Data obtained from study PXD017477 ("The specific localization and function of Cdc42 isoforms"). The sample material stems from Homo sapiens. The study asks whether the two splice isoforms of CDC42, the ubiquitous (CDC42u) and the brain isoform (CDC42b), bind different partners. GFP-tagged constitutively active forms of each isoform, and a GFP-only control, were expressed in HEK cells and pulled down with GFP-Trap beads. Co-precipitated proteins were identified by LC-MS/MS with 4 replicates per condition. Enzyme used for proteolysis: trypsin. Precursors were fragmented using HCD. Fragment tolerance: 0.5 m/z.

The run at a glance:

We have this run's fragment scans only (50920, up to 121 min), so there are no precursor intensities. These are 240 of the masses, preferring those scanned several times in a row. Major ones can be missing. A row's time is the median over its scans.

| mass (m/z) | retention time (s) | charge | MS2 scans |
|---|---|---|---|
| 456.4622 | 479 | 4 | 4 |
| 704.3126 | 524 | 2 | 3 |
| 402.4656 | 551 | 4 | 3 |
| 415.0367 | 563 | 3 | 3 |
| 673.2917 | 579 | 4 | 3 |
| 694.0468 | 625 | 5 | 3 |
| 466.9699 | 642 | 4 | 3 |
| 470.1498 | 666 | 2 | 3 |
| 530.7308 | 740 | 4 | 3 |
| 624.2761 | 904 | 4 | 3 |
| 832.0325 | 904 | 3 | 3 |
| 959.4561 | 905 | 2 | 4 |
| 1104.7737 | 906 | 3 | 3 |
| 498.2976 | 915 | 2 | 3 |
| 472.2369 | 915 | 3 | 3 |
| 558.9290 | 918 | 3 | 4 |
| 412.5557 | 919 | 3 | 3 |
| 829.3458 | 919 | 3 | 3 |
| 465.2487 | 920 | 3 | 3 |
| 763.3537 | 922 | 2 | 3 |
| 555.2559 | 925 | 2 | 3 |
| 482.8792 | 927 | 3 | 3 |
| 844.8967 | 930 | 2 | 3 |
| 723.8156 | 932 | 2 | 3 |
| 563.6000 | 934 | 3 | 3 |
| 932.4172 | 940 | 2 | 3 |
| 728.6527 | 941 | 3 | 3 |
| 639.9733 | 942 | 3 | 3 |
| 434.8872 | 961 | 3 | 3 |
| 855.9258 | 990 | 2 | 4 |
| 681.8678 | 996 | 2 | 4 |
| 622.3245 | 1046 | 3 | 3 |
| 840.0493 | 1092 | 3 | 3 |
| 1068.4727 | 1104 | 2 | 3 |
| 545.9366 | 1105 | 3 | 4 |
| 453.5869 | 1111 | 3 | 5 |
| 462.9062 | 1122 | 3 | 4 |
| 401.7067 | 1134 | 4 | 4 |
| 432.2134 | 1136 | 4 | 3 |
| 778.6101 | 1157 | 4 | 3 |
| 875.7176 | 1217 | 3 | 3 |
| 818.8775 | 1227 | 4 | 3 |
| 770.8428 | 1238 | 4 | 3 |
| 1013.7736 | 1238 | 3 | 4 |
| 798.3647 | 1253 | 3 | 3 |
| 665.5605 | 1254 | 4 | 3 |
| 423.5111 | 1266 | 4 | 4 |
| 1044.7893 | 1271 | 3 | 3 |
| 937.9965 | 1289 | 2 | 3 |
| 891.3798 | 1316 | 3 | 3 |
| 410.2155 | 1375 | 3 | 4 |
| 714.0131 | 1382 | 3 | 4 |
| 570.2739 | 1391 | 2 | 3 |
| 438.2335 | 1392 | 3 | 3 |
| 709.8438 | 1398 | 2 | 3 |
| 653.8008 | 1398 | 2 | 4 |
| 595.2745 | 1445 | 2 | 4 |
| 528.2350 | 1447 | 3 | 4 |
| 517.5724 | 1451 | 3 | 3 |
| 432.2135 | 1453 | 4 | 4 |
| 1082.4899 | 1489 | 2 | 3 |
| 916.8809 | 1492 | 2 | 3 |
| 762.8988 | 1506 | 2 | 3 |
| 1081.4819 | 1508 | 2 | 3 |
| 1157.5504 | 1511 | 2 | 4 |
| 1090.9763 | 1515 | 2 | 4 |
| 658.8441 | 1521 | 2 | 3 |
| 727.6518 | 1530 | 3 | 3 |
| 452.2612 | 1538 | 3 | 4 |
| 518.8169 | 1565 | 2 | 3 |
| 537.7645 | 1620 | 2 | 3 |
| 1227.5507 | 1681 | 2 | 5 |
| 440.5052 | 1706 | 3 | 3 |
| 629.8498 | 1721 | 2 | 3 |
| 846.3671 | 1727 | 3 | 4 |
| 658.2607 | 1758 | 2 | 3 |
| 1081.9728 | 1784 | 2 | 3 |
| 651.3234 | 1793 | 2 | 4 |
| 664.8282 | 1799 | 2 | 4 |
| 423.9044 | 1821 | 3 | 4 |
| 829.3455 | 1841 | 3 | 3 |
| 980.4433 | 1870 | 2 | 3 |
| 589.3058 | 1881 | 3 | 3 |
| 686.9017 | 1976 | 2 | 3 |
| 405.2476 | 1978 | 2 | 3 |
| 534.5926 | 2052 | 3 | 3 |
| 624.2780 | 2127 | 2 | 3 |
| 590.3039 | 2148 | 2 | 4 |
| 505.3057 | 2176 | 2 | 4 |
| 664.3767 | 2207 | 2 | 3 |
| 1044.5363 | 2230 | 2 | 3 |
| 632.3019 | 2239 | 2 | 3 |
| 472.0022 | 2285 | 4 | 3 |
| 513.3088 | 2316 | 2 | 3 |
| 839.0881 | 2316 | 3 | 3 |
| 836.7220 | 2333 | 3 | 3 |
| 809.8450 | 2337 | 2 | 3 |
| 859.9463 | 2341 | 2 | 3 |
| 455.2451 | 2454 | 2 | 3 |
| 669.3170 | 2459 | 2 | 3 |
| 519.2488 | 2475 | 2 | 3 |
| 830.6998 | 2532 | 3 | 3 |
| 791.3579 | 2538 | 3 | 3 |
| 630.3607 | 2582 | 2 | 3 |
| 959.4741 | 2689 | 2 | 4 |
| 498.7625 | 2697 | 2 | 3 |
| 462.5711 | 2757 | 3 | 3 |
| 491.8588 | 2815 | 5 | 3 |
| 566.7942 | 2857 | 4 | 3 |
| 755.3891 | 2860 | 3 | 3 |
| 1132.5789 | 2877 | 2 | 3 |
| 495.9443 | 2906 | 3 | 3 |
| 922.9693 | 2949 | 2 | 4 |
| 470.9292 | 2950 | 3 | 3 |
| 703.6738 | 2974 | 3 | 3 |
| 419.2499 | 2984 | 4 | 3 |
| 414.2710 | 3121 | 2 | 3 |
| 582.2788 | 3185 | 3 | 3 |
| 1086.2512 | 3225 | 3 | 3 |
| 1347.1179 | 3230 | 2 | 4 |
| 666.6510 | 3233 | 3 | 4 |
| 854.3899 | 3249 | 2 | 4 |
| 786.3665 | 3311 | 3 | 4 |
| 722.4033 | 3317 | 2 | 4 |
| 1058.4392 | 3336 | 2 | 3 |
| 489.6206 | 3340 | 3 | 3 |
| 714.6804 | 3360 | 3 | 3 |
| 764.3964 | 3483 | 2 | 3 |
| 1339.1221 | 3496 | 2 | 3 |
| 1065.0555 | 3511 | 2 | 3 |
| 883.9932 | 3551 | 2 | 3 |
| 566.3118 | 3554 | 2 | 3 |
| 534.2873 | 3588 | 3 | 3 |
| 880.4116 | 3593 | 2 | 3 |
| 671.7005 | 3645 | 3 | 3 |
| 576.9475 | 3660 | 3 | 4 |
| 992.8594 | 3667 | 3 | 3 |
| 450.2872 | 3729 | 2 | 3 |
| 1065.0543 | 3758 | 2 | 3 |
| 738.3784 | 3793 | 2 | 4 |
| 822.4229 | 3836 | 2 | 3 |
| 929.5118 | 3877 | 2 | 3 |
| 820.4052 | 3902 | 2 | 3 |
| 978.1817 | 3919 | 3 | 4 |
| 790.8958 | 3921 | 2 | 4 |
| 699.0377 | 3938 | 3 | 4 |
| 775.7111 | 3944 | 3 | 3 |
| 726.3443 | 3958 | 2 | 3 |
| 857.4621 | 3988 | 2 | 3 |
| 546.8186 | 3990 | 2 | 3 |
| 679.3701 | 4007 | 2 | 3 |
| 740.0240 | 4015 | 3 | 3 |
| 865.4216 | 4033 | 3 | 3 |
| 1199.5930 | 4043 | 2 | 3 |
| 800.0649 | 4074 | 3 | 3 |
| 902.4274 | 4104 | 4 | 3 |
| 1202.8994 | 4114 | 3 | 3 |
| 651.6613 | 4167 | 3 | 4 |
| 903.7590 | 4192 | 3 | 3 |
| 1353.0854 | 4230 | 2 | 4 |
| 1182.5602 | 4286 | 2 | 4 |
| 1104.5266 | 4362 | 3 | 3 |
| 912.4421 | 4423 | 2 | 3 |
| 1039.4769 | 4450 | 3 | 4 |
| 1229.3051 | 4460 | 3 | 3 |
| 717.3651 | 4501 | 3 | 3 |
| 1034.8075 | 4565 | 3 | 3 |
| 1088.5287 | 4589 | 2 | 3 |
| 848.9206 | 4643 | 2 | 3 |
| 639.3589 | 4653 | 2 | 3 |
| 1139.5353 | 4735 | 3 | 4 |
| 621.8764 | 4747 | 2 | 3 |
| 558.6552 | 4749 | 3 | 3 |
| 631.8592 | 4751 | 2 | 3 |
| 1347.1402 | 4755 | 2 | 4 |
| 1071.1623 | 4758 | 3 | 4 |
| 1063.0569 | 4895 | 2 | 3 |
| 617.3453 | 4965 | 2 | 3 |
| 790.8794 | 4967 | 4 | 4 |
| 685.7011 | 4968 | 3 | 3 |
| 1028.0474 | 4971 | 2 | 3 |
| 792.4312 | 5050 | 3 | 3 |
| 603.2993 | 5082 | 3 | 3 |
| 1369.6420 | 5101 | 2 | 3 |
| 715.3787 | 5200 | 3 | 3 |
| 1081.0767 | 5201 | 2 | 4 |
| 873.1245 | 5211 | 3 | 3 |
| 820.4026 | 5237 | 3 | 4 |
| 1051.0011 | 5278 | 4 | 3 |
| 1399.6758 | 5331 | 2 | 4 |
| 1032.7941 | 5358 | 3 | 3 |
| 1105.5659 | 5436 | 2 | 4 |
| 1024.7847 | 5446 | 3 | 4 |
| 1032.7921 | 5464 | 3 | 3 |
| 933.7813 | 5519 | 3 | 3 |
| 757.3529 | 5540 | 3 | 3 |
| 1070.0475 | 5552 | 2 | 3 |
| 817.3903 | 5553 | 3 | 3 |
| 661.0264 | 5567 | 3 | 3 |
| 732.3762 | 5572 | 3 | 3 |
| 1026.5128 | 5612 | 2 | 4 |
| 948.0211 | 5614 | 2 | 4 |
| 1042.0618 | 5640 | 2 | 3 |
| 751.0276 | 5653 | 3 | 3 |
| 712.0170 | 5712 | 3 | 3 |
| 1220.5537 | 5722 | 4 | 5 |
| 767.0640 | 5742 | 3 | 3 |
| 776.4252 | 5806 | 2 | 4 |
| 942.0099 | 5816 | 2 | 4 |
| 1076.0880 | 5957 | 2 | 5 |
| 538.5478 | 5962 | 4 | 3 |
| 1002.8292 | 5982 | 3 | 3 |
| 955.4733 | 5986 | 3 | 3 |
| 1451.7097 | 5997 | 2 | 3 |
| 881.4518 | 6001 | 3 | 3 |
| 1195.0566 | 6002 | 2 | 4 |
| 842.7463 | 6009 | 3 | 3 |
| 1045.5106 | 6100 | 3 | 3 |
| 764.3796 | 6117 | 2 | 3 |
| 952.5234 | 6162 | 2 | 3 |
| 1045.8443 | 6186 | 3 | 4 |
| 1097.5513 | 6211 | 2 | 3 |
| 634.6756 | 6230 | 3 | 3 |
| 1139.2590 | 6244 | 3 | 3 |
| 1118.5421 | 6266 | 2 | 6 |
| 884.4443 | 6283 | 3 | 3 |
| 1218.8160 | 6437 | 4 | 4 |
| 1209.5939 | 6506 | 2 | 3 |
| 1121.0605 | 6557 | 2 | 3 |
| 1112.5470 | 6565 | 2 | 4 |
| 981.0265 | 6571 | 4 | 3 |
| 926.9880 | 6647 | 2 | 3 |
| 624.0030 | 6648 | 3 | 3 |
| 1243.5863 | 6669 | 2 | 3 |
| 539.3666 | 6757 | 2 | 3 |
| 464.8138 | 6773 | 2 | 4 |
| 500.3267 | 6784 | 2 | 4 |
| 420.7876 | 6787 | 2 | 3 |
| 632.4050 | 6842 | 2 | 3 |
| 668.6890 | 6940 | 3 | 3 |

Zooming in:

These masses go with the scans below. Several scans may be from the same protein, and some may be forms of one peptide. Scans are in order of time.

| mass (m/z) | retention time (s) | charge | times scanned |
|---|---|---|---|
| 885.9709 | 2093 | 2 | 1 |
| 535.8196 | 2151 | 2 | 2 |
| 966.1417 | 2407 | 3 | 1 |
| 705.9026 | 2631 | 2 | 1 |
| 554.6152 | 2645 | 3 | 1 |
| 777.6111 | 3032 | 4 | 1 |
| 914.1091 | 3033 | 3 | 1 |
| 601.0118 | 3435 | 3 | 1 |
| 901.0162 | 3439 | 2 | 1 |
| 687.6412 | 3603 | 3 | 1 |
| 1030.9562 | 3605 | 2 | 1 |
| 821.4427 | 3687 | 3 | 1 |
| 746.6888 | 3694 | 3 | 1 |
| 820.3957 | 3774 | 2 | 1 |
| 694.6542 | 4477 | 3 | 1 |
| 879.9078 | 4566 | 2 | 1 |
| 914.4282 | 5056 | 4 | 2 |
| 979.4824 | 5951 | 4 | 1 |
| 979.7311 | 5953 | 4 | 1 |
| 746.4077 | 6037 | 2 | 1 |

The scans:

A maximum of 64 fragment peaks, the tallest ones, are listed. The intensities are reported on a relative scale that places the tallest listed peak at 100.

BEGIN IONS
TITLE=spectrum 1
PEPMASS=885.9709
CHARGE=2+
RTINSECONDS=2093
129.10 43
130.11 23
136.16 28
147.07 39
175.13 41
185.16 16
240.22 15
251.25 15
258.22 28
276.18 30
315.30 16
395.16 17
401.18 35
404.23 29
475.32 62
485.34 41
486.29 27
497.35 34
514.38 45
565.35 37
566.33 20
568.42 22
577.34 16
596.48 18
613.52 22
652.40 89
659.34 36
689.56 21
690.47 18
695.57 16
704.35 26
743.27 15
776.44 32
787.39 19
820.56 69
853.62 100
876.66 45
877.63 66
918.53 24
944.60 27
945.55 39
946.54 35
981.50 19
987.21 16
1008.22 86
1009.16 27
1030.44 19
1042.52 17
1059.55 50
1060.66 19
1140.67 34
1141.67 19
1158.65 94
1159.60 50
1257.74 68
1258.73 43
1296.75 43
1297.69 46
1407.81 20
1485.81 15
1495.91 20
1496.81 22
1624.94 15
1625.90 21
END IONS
Leading candidate: ASQNLVVLAREDAGAEK
Match confidence: secure, 99%
From: Protein unc-45 homolog A (UNC45A, Q9H3U1)
Ions assigned: y11 = 1158.65, y12 = 1257.74, y5 = 475.32, y10 = 1059.55, y11 13C = 1159.60, b5 = 514.38, y12 13C = 1258.73, b12 = 1296.75, y1-H2O = 129.10, y1 = 147.07, b4 = 401.18, y9 = 946.54, b5-NH3 = 497.35, y2 = 276.18, y4 = 404.23, y2-H2O = 258.22, b15 13C = 1496.81, b6 = 613.52, b15 = 1495.91, b14-NH3 = 1407.81, y10 13C = 1060.66, b6-NH3 = 596.48, y10-NH3 = 1042.52, y14^2 = 743.27, b16 = 1624.94

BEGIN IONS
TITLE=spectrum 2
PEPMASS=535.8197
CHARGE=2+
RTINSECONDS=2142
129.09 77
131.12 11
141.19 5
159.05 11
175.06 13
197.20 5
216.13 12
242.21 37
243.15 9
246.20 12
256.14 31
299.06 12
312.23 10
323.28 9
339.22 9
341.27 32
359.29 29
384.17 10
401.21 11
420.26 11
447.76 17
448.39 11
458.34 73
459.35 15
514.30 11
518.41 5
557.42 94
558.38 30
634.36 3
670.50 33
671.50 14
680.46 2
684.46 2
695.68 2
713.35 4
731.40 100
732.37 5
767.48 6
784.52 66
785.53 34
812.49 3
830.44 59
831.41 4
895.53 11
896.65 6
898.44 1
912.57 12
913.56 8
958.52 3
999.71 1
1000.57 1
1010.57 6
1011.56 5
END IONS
Compared with scan 1, this peptide measures about 700.30 Da lighter. The peaks in common include that scan's b4 and b5. Moved by the same mass: scan 1's y9 to 246.20 (y2 here), y10 to 359.29 (y3 here), y11 to 458.34 (y4 here), y12 to 557.42 (y5 here).
Leading candidate: ASQNLVVLAR
Match confidence: secure, 99%
From: Protein unc-45 homolog A (UNC45A, Q9H3U1)
Ions assigned: y5 = 557.42, y4 = 458.34, y7 = 784.52, y7 13C = 785.53, y6 = 670.50, y3-H2O = 341.27, y5 13C = 558.38, y3 = 359.29, y4 13C = 459.35, y6 13C = 671.50, y1 = 175.06, y2 = 246.20, y8 = 912.57, b4 = 401.21, b2 = 159.05, a2 = 131.12, b5 = 514.30, y8-NH3 = 895.53, b4-NH3 = 384.17, y8 13C = 913.56, y7-NH3 = 767.48, b2-H2O = 141.19, a7 = 684.46, y9 = 999.71, y9 13C = 1000.57

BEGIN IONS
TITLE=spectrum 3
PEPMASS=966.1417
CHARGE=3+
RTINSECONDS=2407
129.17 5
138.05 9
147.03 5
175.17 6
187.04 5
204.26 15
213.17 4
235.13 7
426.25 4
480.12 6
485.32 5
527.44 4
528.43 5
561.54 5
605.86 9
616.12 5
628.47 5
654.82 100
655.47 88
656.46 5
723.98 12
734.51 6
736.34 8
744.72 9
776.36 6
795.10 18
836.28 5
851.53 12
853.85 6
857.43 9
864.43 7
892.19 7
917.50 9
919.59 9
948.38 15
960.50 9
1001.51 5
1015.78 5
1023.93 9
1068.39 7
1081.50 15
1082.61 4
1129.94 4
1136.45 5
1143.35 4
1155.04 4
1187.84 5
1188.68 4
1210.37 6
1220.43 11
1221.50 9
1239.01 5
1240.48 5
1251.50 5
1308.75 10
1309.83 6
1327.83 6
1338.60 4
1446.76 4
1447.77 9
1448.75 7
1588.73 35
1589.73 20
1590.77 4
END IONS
Leading candidate: RRIPVSQPGMADPHQLFDDTSSAQSR
Match confidence: probable, 90%
From: Protein YIF1B (YIF1B, Q5BJH7)
Ions assigned: b12^2 = 654.82, y14 = 1588.73, y14 13C = 1589.73, y14^2 = 795.10, y9-H2O = 948.38, b19^2 = 1081.50, y8 = 851.53, b12 = 1308.75, b18^2 = 1023.93, prec-H2O^3 = 960.50, b8-NH3 = 917.50, y7 = 736.34, b12 13C = 1309.83, y1 = 175.17, y22^2 = 1187.84, a1 = 129.17

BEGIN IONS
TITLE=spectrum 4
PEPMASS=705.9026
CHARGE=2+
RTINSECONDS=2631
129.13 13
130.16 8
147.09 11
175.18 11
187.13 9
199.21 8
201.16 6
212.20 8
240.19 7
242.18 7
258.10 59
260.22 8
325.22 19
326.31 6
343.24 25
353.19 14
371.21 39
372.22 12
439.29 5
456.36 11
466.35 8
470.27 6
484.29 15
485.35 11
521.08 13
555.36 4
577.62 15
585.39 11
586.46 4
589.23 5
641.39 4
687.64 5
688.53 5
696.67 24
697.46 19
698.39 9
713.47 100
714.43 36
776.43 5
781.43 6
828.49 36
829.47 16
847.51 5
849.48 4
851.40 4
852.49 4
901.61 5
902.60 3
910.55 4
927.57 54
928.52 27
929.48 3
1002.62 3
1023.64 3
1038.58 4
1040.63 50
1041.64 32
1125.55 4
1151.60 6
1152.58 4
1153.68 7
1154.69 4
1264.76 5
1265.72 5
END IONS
Leading candidate: EGAIIVDPARELK
Match confidence: secure, 99%
From: Protein unc-45 homolog A (UNC45A, Q9H3U1)
Ions assigned: y6 = 713.47, b3 = 258.10, y8 = 927.57, y9 = 1040.63, b4 = 371.21, y7 = 828.49, y6 13C = 714.43, y9 13C = 1041.64, y8 13C = 928.52, a4 = 343.24, prec-H2O^2 = 696.67, y7 13C = 829.47, y10^2 = 577.62, b5 = 484.29, b4-H2O = 353.19, y9^2 = 521.08, y1-H2O = 129.13, y1 = 147.09, a5 = 456.36, b7 = 698.39, b2 = 187.13, b5-H2O = 466.35, y2 = 260.22, b3-H2O = 240.19, y10 = 1153.68, y2-H2O = 242.18, b11 = 1151.60, b11 13C = 1152.58, y12^2 = 641.39, y10 13C = 1154.69, a6 = 555.36, b9-NH3 = 849.48, y8-NH3 = 910.55, y9-NH3 = 1023.64

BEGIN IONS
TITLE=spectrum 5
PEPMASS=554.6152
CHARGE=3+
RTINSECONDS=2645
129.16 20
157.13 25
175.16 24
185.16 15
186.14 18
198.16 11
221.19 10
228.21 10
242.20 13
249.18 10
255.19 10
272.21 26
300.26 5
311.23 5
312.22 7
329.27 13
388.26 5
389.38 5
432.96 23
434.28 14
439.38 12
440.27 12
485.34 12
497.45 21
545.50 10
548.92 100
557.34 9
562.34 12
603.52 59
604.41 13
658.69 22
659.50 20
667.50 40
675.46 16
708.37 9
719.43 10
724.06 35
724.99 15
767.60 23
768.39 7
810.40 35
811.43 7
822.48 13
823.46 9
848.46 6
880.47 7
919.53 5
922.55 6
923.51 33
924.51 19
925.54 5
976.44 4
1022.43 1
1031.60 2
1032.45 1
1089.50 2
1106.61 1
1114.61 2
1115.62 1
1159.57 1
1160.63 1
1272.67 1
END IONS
Leading candidate: QSLQVIESAMERDR
Match confidence: secure, 99%
From: ATP-dependent Clp protease proteolytic subunit, mitochondrial (CLPP, Q16740)
Ions assigned: prec-H2O^3 = 548.92, y10^2 = 603.52, y11^2 = 667.50, y12^2 = 724.06, y2-H2O = 272.21, y1-H2O = 157.13, y1 = 175.16, y13^2 = 767.60, y7^2 = 432.96, y8^2 = 497.45, b8-H2O^2 = 434.28, b3 = 329.27, b4-NH3 = 440.27, b2-H2O = 198.16, y4-H2O = 557.34, b3-NH3 = 312.22, b3-H2O = 311.23, y8-NH3 = 976.44, y9 = 1106.61

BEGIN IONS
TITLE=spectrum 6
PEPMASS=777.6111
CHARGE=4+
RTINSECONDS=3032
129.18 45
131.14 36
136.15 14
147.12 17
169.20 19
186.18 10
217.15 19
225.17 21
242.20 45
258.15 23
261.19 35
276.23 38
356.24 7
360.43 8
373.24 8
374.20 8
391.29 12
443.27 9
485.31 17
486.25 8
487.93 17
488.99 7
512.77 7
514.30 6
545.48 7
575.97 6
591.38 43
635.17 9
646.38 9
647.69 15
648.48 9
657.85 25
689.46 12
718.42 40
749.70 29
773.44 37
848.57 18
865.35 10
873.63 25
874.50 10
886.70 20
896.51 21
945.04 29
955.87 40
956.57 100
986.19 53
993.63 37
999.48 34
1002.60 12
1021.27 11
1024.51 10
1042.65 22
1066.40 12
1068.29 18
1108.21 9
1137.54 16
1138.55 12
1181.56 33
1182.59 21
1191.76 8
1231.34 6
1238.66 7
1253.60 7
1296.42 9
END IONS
Leading candidate: LQNGDLDHMIPQHCSSELDGKAPMVDEK
Match confidence: probable, 90%
From: Metal cation symporter ZIP14 (SLC39A14, Q15043)
Ions assigned: y26^3 or y9-H2O = 956.57, y18^2 = 986.19, b2 = 242.20, y1-H2O = 129.18, y6 = 718.42, y2 = 276.23, prec-H2O^4 = 773.44, y18^3 = 657.85, y16^2 or b24^3 = 873.63, y2-H2O = 258.15, y19^2 = 1042.65, b2-NH3 = 225.17, y9^2 = 487.93, y1 = 147.12, b10 = 1137.54, b10 13C = 1138.55, y3 = 391.29, b9 = 1024.51, y20^2 = 1108.21, y3-NH3 = 374.20, y3-H2O = 373.24, b9^2 = 512.77, y10^2 = 545.48, b3 = 356.24

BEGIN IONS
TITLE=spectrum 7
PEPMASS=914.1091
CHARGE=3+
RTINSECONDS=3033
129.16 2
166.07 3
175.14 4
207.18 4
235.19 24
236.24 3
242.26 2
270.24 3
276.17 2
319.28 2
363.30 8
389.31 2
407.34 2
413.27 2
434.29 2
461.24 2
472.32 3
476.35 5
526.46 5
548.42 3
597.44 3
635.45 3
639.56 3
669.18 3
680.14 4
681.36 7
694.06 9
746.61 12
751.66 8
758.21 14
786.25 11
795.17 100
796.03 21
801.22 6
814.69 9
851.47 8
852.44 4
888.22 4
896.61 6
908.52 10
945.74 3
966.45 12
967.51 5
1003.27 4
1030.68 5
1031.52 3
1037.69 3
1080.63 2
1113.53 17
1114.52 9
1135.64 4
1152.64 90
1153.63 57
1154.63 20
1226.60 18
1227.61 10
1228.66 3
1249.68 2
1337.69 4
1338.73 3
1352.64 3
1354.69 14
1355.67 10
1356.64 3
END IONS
Relative to scan 3, the neutral mass is about 156.10 Da lighter. Shared peaks include that scan's y1, y8 and y14^2. Moved by the same mass, divided by the ion's charge: scan 3's b12 to 1152.64 (b11 here), b18^2 to 945.74 (b17^2 here), b19^2 to 1003.27 (b18^2 here).
Leading candidate: RIPVSQPGMADPHQLFDDTSSAQSR
Match confidence: secure, 99%
From: Protein YIF1B (YIF1B, Q5BJH7)
Ions assigned: y14^2 = 795.17, b11 = 1152.64, b11 13C = 1153.63, y11 = 1226.60, y10 = 1113.53, b14^2 = 758.21, y12 = 1354.69, y13^2 = 746.61, y9 = 966.45, y12 13C = 1355.67, prec-H2O^3 = 908.52, y11 13C = 1227.61, b13^2 = 694.06, b15^2 = 814.69, y10 13C = 1114.52, y8 = 851.47, b6 = 681.36, y9 13C = 967.51, y19^2 = 1030.68, b18^2 = 1003.27, y1 = 175.14, b11-NH3 = 1135.64, b17^2 = 945.74, b10 = 1037.69, y6 = 635.45, y5 = 548.42, b2 = 270.24, a1 = 129.16, a2 = 242.26, y4 = 461.24, b12 = 1249.68

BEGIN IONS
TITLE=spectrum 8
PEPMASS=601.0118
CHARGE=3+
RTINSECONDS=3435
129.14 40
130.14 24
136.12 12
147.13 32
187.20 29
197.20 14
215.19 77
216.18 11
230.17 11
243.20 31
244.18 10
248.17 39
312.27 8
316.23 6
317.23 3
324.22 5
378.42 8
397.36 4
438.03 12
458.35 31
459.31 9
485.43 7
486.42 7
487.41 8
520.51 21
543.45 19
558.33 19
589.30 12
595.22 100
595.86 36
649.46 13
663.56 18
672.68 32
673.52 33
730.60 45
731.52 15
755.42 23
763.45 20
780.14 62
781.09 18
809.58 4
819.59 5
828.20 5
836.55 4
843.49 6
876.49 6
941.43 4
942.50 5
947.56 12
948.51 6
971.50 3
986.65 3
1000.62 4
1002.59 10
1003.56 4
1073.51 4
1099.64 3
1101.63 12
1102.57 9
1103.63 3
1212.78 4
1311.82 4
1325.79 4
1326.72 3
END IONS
Leading candidate: ELVDKNIDRFIPITK
Match confidence: secure, 99%
From: Protein YIF1B (YIF1B, Q5BJH7)
Ions assigned: prec-H2O^3 = 595.22, a2 = 215.19, y13^2 = 780.14, y12^2 = 730.60, y1-H2O = 129.14, y2 = 248.17, b11^2 = 672.68, y1 = 147.13, y4 = 458.35, b2 = 243.20, y13^3 = 520.51, y14^3 = 558.33, b11-H2O^2 = 663.56, y7^2 = 438.03, y4 13C = 459.31, y12^3 = 487.41, b3-H2O = 324.22, b10-H2O = 1212.78, y14^2 = 836.55, b11-H2O = 1325.79, y8-H2O = 971.50, b11-H2O 13C = 1326.72

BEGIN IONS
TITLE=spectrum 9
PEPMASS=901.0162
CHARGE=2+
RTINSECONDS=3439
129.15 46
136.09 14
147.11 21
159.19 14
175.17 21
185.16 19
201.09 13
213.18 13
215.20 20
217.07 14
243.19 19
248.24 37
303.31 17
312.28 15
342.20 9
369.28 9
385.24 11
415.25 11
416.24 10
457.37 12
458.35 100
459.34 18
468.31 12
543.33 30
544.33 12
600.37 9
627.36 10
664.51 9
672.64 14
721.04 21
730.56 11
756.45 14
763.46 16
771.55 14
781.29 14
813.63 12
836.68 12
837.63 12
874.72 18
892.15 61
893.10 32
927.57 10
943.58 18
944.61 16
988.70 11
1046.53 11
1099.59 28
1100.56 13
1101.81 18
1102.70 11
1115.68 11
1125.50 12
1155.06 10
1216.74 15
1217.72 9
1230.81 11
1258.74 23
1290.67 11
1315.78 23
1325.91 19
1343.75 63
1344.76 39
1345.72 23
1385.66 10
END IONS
The same neutral mass as scan 8, at another charge and at about the same time. Shared peaks include that scan's b2, y1, y2, y4, y12^2 and y14^2.
Leading candidate: ELVDKNIDRFIPITK
Match confidence: secure, 99%
From: Protein YIF1B (YIF1B, Q5BJH7)
Ions assigned: y4 = 458.35, b11 = 1343.75, prec-H2O^2 = 892.15, y1-H2O = 129.15, y2 = 248.24, a11 = 1315.78, y1 = 147.11, a2 = 215.20, b2 = 243.19, y4 13C = 459.34, y7 = 874.72, y10 = 1216.74, y14^2 = 836.68, b4 = 457.37, y9 = 1102.70, b10 = 1230.81, y12^2 = 730.56, b8 = 927.57, b3 = 342.20, y10 13C = 1217.72

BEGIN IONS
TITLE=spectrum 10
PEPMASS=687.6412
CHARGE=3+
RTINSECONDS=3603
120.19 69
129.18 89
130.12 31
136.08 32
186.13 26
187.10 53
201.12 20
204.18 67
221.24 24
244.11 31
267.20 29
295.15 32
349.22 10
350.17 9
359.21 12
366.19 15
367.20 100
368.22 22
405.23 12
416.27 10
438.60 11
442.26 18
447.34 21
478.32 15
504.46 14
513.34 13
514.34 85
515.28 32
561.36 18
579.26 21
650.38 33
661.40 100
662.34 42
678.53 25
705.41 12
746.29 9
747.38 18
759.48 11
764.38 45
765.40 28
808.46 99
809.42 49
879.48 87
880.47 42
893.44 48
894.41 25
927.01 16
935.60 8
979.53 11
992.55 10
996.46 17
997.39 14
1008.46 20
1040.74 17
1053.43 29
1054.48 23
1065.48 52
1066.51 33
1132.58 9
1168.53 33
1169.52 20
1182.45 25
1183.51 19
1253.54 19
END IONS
Leading candidate: KYGETANECGEAFFFYGK
Match confidence: probable, 90%
From: Nuclear autoantigenic sperm protein (NASP, P49321)
Ions assigned: y5 = 661.40, y3 = 367.20, y6 = 808.46, y1-H2O = 129.18, y7 = 879.48, y4 = 514.34, imm F = 120.19, y2 = 204.18, y2-NH3 = 187.10, y9 = 1065.48, y6 13C = 809.42, b8 = 893.44, b7 = 764.38, y5 13C = 662.34, y7 13C = 880.47, y10 = 1168.53, y9 13C = 1066.51, b6 = 650.38, y4 13C = 515.28, imm Y = 136.08, b10 = 1053.43, b7 13C = 765.40, y2-H2O = 186.13, b8 13C = 894.41, b11 = 1182.45, b10 13C = 1054.48, y3 13C = 368.22, b5 = 579.26, b8^2 = 447.34, y8 = 1008.46, y10 13C = 1169.52, b12 = 1253.54, b11 13C = 1183.51, b5-H2O = 561.36, b7-NH3 = 747.38, b9 = 996.46, b4 = 478.32, b3 = 349.22, b7-H2O = 746.29

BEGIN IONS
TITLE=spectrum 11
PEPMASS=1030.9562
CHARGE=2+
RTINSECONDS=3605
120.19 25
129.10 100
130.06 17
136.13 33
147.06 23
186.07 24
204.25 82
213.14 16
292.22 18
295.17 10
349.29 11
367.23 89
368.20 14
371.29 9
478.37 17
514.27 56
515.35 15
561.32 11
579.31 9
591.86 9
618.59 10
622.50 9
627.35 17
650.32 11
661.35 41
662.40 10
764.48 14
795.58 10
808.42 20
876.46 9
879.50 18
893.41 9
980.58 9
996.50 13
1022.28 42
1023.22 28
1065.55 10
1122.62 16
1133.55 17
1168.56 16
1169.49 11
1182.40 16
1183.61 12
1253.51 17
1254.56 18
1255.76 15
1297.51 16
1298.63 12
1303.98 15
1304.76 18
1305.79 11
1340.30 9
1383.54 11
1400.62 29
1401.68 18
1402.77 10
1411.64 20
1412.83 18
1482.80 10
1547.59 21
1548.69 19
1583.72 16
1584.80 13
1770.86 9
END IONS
Same neutral mass as scan 10, at another charge and at about the same time. The peaks in common include that scan's y2, y3, y4, y5, y6, y7, y9 and y10.
Leading candidate: KYGETANECGEAFFFYGK
Match confidence: probable, 90%
From: Nuclear autoantigenic sperm protein (NASP, P49321)
Ions assigned: y1-H2O = 129.10, y3 = 367.23, y2 = 204.25, y4 = 514.27, prec-H2O^2 = 1022.28, y5 = 661.35, imm Y = 136.13, b13 = 1400.62, imm F = 120.19, y2-H2O = 186.07, y1 = 147.06, b14 = 1547.59, y6 = 808.42, y12 = 1411.64, b14 13C = 1548.69, y7 = 879.50, y12 13C = 1412.83, b2 = 292.22, b13 13C = 1401.68, b12 = 1253.51, b4 = 478.37, b12^2 = 627.35, y10 = 1168.56, y11 = 1297.51, b11 = 1182.40, y14 = 1583.72, y4 13C = 515.35, b7 = 764.48, y3 13C = 368.20, y14 13C = 1584.80, b9 = 996.50, y11 13C = 1298.63, y10 13C = 1169.49, b6 = 650.32, b3 = 349.29, b5-H2O = 561.32, b13-NH3 = 1383.54, y13 = 1482.80, y9 = 1065.55, y5 13C = 662.40, b11^2 = 591.86, b5 = 579.31, b8-NH3 or y16-H2O^2 = 876.46, b8 = 893.41

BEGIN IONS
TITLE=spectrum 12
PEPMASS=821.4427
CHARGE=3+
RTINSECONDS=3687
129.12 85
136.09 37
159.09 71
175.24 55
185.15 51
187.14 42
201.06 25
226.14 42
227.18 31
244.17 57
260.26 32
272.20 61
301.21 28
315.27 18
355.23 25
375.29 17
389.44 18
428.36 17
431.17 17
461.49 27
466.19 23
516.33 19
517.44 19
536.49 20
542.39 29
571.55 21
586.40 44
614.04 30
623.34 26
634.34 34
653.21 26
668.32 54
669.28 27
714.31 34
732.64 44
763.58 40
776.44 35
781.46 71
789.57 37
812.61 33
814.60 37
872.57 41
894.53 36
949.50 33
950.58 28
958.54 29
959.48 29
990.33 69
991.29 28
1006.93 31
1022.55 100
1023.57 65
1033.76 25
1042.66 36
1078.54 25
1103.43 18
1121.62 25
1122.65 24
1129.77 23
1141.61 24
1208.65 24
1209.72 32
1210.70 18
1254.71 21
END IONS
Leading candidate: LVKEKEEVEGISVGAILSDYQR
Match confidence: secure, 99%
From: Diphthine--ammonia ligase (DPH6, Q7L8W6)
Ions assigned: y9 = 1022.55, y6 = 781.46, y9 13C = 1023.57, y1 = 175.24, y5 = 668.32, a2 = 185.15, b21^3 = 763.58, imm Y = 136.09, y7 = 894.53, y5 13C = 669.28, y10 = 1121.62, b10 = 1141.61, y11 = 1208.65, y3 = 466.19, b10^2 = 571.55, b11 = 1254.71

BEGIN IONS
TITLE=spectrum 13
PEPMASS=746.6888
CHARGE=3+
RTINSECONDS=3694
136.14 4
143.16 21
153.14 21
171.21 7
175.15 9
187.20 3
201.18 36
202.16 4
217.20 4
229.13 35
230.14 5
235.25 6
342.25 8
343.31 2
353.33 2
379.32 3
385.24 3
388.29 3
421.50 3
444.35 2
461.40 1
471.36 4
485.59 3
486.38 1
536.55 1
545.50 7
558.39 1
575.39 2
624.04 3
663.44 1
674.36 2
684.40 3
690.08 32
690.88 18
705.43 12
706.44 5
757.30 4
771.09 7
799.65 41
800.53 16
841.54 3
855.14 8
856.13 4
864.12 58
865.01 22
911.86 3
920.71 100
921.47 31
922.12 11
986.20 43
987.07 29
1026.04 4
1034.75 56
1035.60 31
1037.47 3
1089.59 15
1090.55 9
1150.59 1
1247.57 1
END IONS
Leading candidate: AVPMIEGYMFEEHEMIRR
Match confidence: secure, 99%
From: Protein unc-45 homolog A (UNC45A, Q9H3U1)
Ions assigned: y14^2 = 920.71, y13^2 = 864.12, y16^2 = 1034.75, y15^2 = 986.20, y12^2 = 799.65, b2-H2O = 153.14, a2 = 143.16, y1 = 175.15, b2 = 171.21, y11^2 = 771.09, imm Y = 136.14, y9^2 = 624.04, y6 = 841.54, y6^2 = 421.50, y3 = 444.35, y4 = 575.39

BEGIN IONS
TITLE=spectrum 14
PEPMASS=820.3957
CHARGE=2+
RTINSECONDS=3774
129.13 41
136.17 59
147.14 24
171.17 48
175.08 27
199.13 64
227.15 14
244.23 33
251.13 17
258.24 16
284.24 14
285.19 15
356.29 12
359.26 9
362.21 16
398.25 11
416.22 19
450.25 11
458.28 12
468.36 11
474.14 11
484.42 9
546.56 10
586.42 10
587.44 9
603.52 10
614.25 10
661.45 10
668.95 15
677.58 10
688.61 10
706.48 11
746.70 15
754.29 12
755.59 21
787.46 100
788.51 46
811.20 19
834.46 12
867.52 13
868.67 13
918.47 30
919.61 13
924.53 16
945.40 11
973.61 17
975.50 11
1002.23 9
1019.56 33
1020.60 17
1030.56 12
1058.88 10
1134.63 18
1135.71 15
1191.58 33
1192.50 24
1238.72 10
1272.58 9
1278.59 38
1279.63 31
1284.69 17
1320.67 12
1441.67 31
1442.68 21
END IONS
Leading candidate: VVYSGDTMPCEALVR
Match confidence: probable, 90%
From: Zinc phosphodiesterase ELAC protein 2 (ELAC2, Q9BQ52)
Ions assigned: y7 = 787.46, b2 = 199.13, imm Y = 136.17, a2 = 171.17, y7 13C = 788.51, y12 = 1278.59, y11 = 1191.58, y9 = 1019.56, y13 = 1441.67, y12 13C = 1279.63, y8 = 918.47, y1 = 175.08, y11 13C = 1192.50, y13 13C = 1442.68, y10 = 1134.63, y9 13C = 1020.60, b3 = 362.21, y10 13C = 1135.71, y8 13C = 919.61, y4 = 458.28

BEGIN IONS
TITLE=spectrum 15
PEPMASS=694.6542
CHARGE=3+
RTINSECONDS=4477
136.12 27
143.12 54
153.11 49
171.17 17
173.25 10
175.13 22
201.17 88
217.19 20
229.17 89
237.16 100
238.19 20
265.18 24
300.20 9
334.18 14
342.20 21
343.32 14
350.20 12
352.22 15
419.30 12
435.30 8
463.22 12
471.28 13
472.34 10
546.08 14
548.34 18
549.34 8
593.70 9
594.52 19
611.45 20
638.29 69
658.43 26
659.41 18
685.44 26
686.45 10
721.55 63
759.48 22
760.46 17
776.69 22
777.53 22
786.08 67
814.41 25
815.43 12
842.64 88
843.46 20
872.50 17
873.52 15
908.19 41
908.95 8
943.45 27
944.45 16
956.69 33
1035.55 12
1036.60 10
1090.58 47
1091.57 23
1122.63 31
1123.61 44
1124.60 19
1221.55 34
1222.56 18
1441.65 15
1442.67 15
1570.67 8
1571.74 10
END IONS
Against scan 13, the neutral mass is about 156.10 Da lighter. Shared peaks include scan 13's b2 and y1. Moved by the same mass, divided by the ion's charge: that scan's y4 to 419.30 (y3 here), y6 to 685.44 (y5 here), y9^2 to 546.08 (y8^2 here), y12^2 to 721.55 (y11^2 here), y13^2 to 786.08 (y12^2 here).
Leading candidate: AVPMIEGYMFEEHEMIR
Match confidence: secure, 99%
From: Protein unc-45 homolog A (UNC45A, Q9H3U1)
Ions assigned: y13^2 = 842.64, y15^3 = 638.29, y12^2 = 786.08, y11^2 = 721.55, a2 = 143.12, b2-H2O = 153.11, y8 = 1090.58, y14^2 = 908.19, y9 = 1221.55, y15^2 = 956.69, imm Y = 136.12, y7 = 943.45, y5 = 685.44, y6 = 814.41, y8 13C = 1091.57, y1 = 175.13, y9^2 = 611.45, y9 13C = 1222.56, y4 = 548.34, b2 = 171.17, y7 13C = 944.45, y11 13C = 1442.67, y11 = 1441.65, y8^2 = 546.08, y6 13C = 815.43, y3 = 419.30, y5 13C = 686.45, y12 = 1570.67, y4 13C = 549.34

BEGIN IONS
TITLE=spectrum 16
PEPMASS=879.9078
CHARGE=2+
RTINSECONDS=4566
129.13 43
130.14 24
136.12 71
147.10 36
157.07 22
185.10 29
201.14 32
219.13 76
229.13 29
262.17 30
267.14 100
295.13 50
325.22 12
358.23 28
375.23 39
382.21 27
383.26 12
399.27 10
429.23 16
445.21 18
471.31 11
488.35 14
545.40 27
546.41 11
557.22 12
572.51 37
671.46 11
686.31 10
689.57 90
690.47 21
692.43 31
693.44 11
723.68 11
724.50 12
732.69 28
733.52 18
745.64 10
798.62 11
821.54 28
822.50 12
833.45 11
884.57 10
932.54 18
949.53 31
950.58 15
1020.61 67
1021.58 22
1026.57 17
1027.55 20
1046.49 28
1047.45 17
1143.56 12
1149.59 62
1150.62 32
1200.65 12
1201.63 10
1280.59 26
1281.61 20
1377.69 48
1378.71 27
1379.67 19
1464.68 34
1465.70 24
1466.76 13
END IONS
Leading candidate: YMSPMEAQEFGILDK
Match confidence: secure, 99%
From: ATP-dependent Clp protease proteolytic subunit, mitochondrial (CLPP, Q16740)
Ions assigned: a2 = 267.14, y12^2 = 689.57, y9 = 1020.61, y10 = 1149.59, b2 = 295.13, y12 = 1377.69, y1-H2O = 129.13, y3 = 375.23, y1 = 147.10, y13 = 1464.68, y10 13C = 1150.62, y8 = 949.53, y6 = 692.43, y2 = 262.17, y3-NH3 = 358.23, y7 = 821.54, b3 = 382.21, y5 = 545.40, y12 13C = 1378.71, y11 = 1280.59, y13 13C = 1465.70, y9 13C = 1021.58, y11 13C = 1281.61, y8-NH3 = 932.54, y8 13C = 950.58, y4 = 488.35, y7 13C = 822.50, y14^2 = 798.62, y5 13C = 546.41, y6 13C = 693.44, y4-NH3 = 471.31

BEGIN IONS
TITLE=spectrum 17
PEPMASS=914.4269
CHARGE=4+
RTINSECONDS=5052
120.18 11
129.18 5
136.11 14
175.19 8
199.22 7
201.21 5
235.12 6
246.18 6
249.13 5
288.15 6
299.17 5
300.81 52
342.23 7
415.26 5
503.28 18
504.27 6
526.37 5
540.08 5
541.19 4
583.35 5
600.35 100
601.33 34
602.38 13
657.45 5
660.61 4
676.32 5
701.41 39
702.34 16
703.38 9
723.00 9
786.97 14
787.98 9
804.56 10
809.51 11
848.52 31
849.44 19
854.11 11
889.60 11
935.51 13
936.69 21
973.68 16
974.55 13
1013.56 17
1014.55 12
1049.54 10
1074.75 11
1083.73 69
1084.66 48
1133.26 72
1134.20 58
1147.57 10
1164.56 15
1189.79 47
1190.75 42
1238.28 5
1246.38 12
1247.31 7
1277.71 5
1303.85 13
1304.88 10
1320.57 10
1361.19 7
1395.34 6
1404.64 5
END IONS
Leading candidate: MSFSSNLNHYGMTHVASVSDVLLDNSFTPPCQR
Match confidence: probable, 90%
From: Acetyl-CoA carboxylase 1 (ACACA, Q13085)
Ions assigned: y5 = 600.35, b21^2 = 1133.26, b20^2 = 1083.73, y5^2 = 300.81, b22^2 = 1189.79, y6 = 701.41, y5 13C = 601.33, y7 = 848.52, b26^3 = 936.69, y7 13C = 849.44, y4 = 503.28, y6 13C = 702.34, b18-H2O^2 = 973.68, y10 = 1164.56, imm Y = 136.11, y8 = 935.51, b24^2 = 1303.85, b23^2 = 1246.38, b15^2 = 854.11, b20-H2O^2 = 1074.75, b16^2 = 889.60, imm F = 120.18, y9 = 1049.54, b14^2 = 804.56, y10-NH3 = 1147.57, b20^3 = 723.00, y1 = 175.19, y4 13C = 504.27, b26-H2O^2 = 1395.34, y11 = 1277.71, b2-H2O = 201.21

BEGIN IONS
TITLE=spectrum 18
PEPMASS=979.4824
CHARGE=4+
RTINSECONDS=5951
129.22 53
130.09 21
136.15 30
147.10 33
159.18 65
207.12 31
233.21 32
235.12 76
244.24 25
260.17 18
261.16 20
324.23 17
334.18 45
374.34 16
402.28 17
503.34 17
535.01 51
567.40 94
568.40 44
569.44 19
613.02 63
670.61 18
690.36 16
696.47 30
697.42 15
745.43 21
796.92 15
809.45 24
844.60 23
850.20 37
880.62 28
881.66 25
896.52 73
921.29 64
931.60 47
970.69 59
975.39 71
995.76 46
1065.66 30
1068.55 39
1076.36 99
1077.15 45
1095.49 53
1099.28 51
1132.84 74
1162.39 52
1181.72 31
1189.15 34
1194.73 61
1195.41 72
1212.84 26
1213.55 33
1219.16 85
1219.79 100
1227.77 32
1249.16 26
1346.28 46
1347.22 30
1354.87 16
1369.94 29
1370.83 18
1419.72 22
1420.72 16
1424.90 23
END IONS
Leading candidate: AYVWDNNKDLAEWLEKQLTEEDGVHSVIEENIK
Match confidence: secure, 99%
From: Acetyl-CoA carboxylase 1 (ACACA, Q13085)
Ions assigned: b2 = 235.12, y29^3 = 1132.84, prec-H2O^4 = 975.39, imm W = 159.18, y11^2 = 613.02, y30^3 = 1194.73, y17^2 = 970.69, b28^3 = 1095.49, y9^2 = 535.01, y19^2 = 1099.28, y8 = 931.60, b25^3 = 995.76, b22^2 = 1346.28, b3 = 334.18, y9 = 1068.55, y15^2 = 850.20, y1 = 147.10, y31^3 = 1227.77, a2 = 207.12, imm Y = 136.15, y7 = 844.60, b12 = 1419.72, y6 = 745.43, y12^2 = 670.61, y2 = 260.17, y4 = 503.34, b12 13C = 1420.72, y3 = 374.34, y18^3 = 690.36

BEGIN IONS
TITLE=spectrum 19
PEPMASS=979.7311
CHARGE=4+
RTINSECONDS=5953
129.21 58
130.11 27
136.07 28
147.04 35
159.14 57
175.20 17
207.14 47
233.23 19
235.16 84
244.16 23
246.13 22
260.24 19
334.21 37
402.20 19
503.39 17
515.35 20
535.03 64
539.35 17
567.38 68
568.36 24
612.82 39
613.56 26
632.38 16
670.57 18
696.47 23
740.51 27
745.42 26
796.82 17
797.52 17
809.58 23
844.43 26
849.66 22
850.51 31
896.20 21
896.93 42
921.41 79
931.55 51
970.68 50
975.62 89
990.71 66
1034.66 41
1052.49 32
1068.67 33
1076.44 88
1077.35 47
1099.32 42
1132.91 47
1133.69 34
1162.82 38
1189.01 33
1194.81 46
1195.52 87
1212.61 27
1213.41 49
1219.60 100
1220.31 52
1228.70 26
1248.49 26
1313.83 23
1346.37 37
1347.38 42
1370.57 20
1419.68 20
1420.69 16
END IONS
Leading candidate: AYVWDNNKDLAEWLEKQLTEEDGVHSVIEENIK at M+1
Match confidence: favoured, 70%
Other possibilities: AYVWDNN[+0.9840]KDLAEWLEKQLTEEDGVHSVIEENIK (outside chance, 5%); AYVWDN[+0.9840]NKDLAEWLEKQLTEEDGVHSVIEENIK (outside chance, 5%); none of these (outside chance, 20%)
From: Acetyl-CoA carboxylase 1 (ACACA, Q13085), if the peptide is right
Ions assigned (best match): b10 = 1219.60, b2 = 235.16, y9^2 = 535.03, y1-H2O = 129.21, imm W = 159.14, y8 = 931.55, y17^2 = 970.68, y29^3 = 1132.91, a2 = 207.14, y30^3 = 1194.81, y19^2 = 1099.32, y18^2 = 1034.66, y11^2 = 612.82, b3 = 334.21, b22^2 = 1346.37, y1 = 147.04, y9 = 1068.67, b17^2 = 1052.49, imm Y = 136.07, y6 = 745.42, y7 = 844.43, y21^2 = 1248.49, b12 = 1419.68, y2 = 260.24, y12^2 = 670.57, y4 = 503.39, y5 = 632.38, b12 13C = 1420.69

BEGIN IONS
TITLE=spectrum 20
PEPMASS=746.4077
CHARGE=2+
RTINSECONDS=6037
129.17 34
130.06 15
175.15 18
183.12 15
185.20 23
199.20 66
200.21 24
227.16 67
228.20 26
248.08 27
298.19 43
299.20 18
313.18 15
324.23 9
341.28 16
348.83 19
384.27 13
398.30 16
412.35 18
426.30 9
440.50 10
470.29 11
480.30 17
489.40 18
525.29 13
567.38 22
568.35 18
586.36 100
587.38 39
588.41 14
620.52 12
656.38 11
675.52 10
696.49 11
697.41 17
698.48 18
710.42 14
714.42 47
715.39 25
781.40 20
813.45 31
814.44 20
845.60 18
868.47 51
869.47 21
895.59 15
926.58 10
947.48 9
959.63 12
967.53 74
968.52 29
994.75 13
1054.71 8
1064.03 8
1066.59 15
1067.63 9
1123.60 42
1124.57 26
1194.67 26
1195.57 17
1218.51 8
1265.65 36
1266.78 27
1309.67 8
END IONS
Leading candidate: LLAAGVVSAMVCMVK
Match confidence: probable, 90%
From: Protein unc-45 homolog A (UNC45A, Q9H3U1)
Ions assigned: y9 = 967.53, b2 = 227.16, a2 = 199.20, y8 = 868.47, b3 = 298.19, y11 = 1123.60, y13 = 1265.65, y1-H2O = 129.17, y9 13C = 968.52, y13 13C = 1266.78, y12 = 1194.67, y11 13C = 1124.57, y8 13C = 869.47, y7 = 781.40, y4 = 480.30, y12 13C = 1195.57, a4 = 341.28, a5 = 398.30, y10 = 1066.59, b10-H2O = 895.59, y6 = 710.42, b6 = 525.29, b5 = 426.30, y10 13C = 1067.63

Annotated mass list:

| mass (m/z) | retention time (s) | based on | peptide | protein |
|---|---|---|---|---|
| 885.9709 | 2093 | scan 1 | ASQNLVVLAREDAGAEK | UNC45A |
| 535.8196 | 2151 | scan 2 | ASQNLVVLAR | UNC45A |
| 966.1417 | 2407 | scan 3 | RRIPVSQPGMADPHQLFDDTSSAQSR | YIF1B |
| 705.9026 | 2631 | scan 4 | EGAIIVDPARELK | UNC45A |
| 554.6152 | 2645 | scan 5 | QSLQVIESAMERDR | CLPP |
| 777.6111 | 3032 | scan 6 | LQNGDLDHMIPQHCSSELDGKAPMVDEK | SLC39A14 |
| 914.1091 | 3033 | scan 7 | RIPVSQPGMADPHQLFDDTSSAQSR | YIF1B |
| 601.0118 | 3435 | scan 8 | ELVDKNIDRFIPITK | YIF1B |
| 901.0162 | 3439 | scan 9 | ELVDKNIDRFIPITK | YIF1B |
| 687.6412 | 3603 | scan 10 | KYGETANECGEAFFFYGK | NASP |
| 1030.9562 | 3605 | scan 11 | KYGETANECGEAFFFYGK | NASP |
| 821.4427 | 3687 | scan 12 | LVKEKEEVEGISVGAILSDYQR | DPH6 |
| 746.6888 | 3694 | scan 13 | AVPMIEGYMFEEHEMIRR | UNC45A |
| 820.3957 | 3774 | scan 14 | VVYSGDTMPCEALVR | ELAC2 |
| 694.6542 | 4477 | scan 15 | AVPMIEGYMFEEHEMIR | UNC45A |
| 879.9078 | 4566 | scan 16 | YMSPMEAQEFGILDK | CLPP |
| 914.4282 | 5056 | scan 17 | MSFSSNLNHYGMTHVASVSDVLLDNSFTPPCQR | ACACA |
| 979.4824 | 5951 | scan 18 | AYVWDNNKDLAEWLEKQLTEEDGVHSVIEENIK | ACACA |
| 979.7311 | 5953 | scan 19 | AYVWDNNKDLAEWLEKQLTEEDGVHSVIEENIK at M+1 (uncertain) | ACACA, if the peptide is right |
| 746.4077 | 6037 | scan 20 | LLAAGVVSAMVCMVK | UNC45A |

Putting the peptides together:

- Scans 1, 2, 4, 13, 15 and 20: 6 peptides of Protein unc-45 homolog A (UNC45A, Q9H3U1). These scans cover residues 174-190, 280-292, 639-653 and 776-793 of its 944 residues.
- Scans 3, 7, 8 and 9: 3 peptides of Protein YIF1B (YIF1B, Q5BJH7). These scans cover residues 23-48 and 94-108 of its 314 residues.
- Scans 5 and 16: 2 peptides of ATP-dependent Clp protease proteolytic subunit, mitochondrial (CLPP, Q16740). These scans cover residues 215-243 of its 277 residues.
- Scans 17 and 18: 2 peptides of Acetyl-CoA carboxylase 1 (ACACA, Q13085). These scans cover residues 1200-1232 and 2261-2293 of its 2346 residues. Scan 19 may belong here too.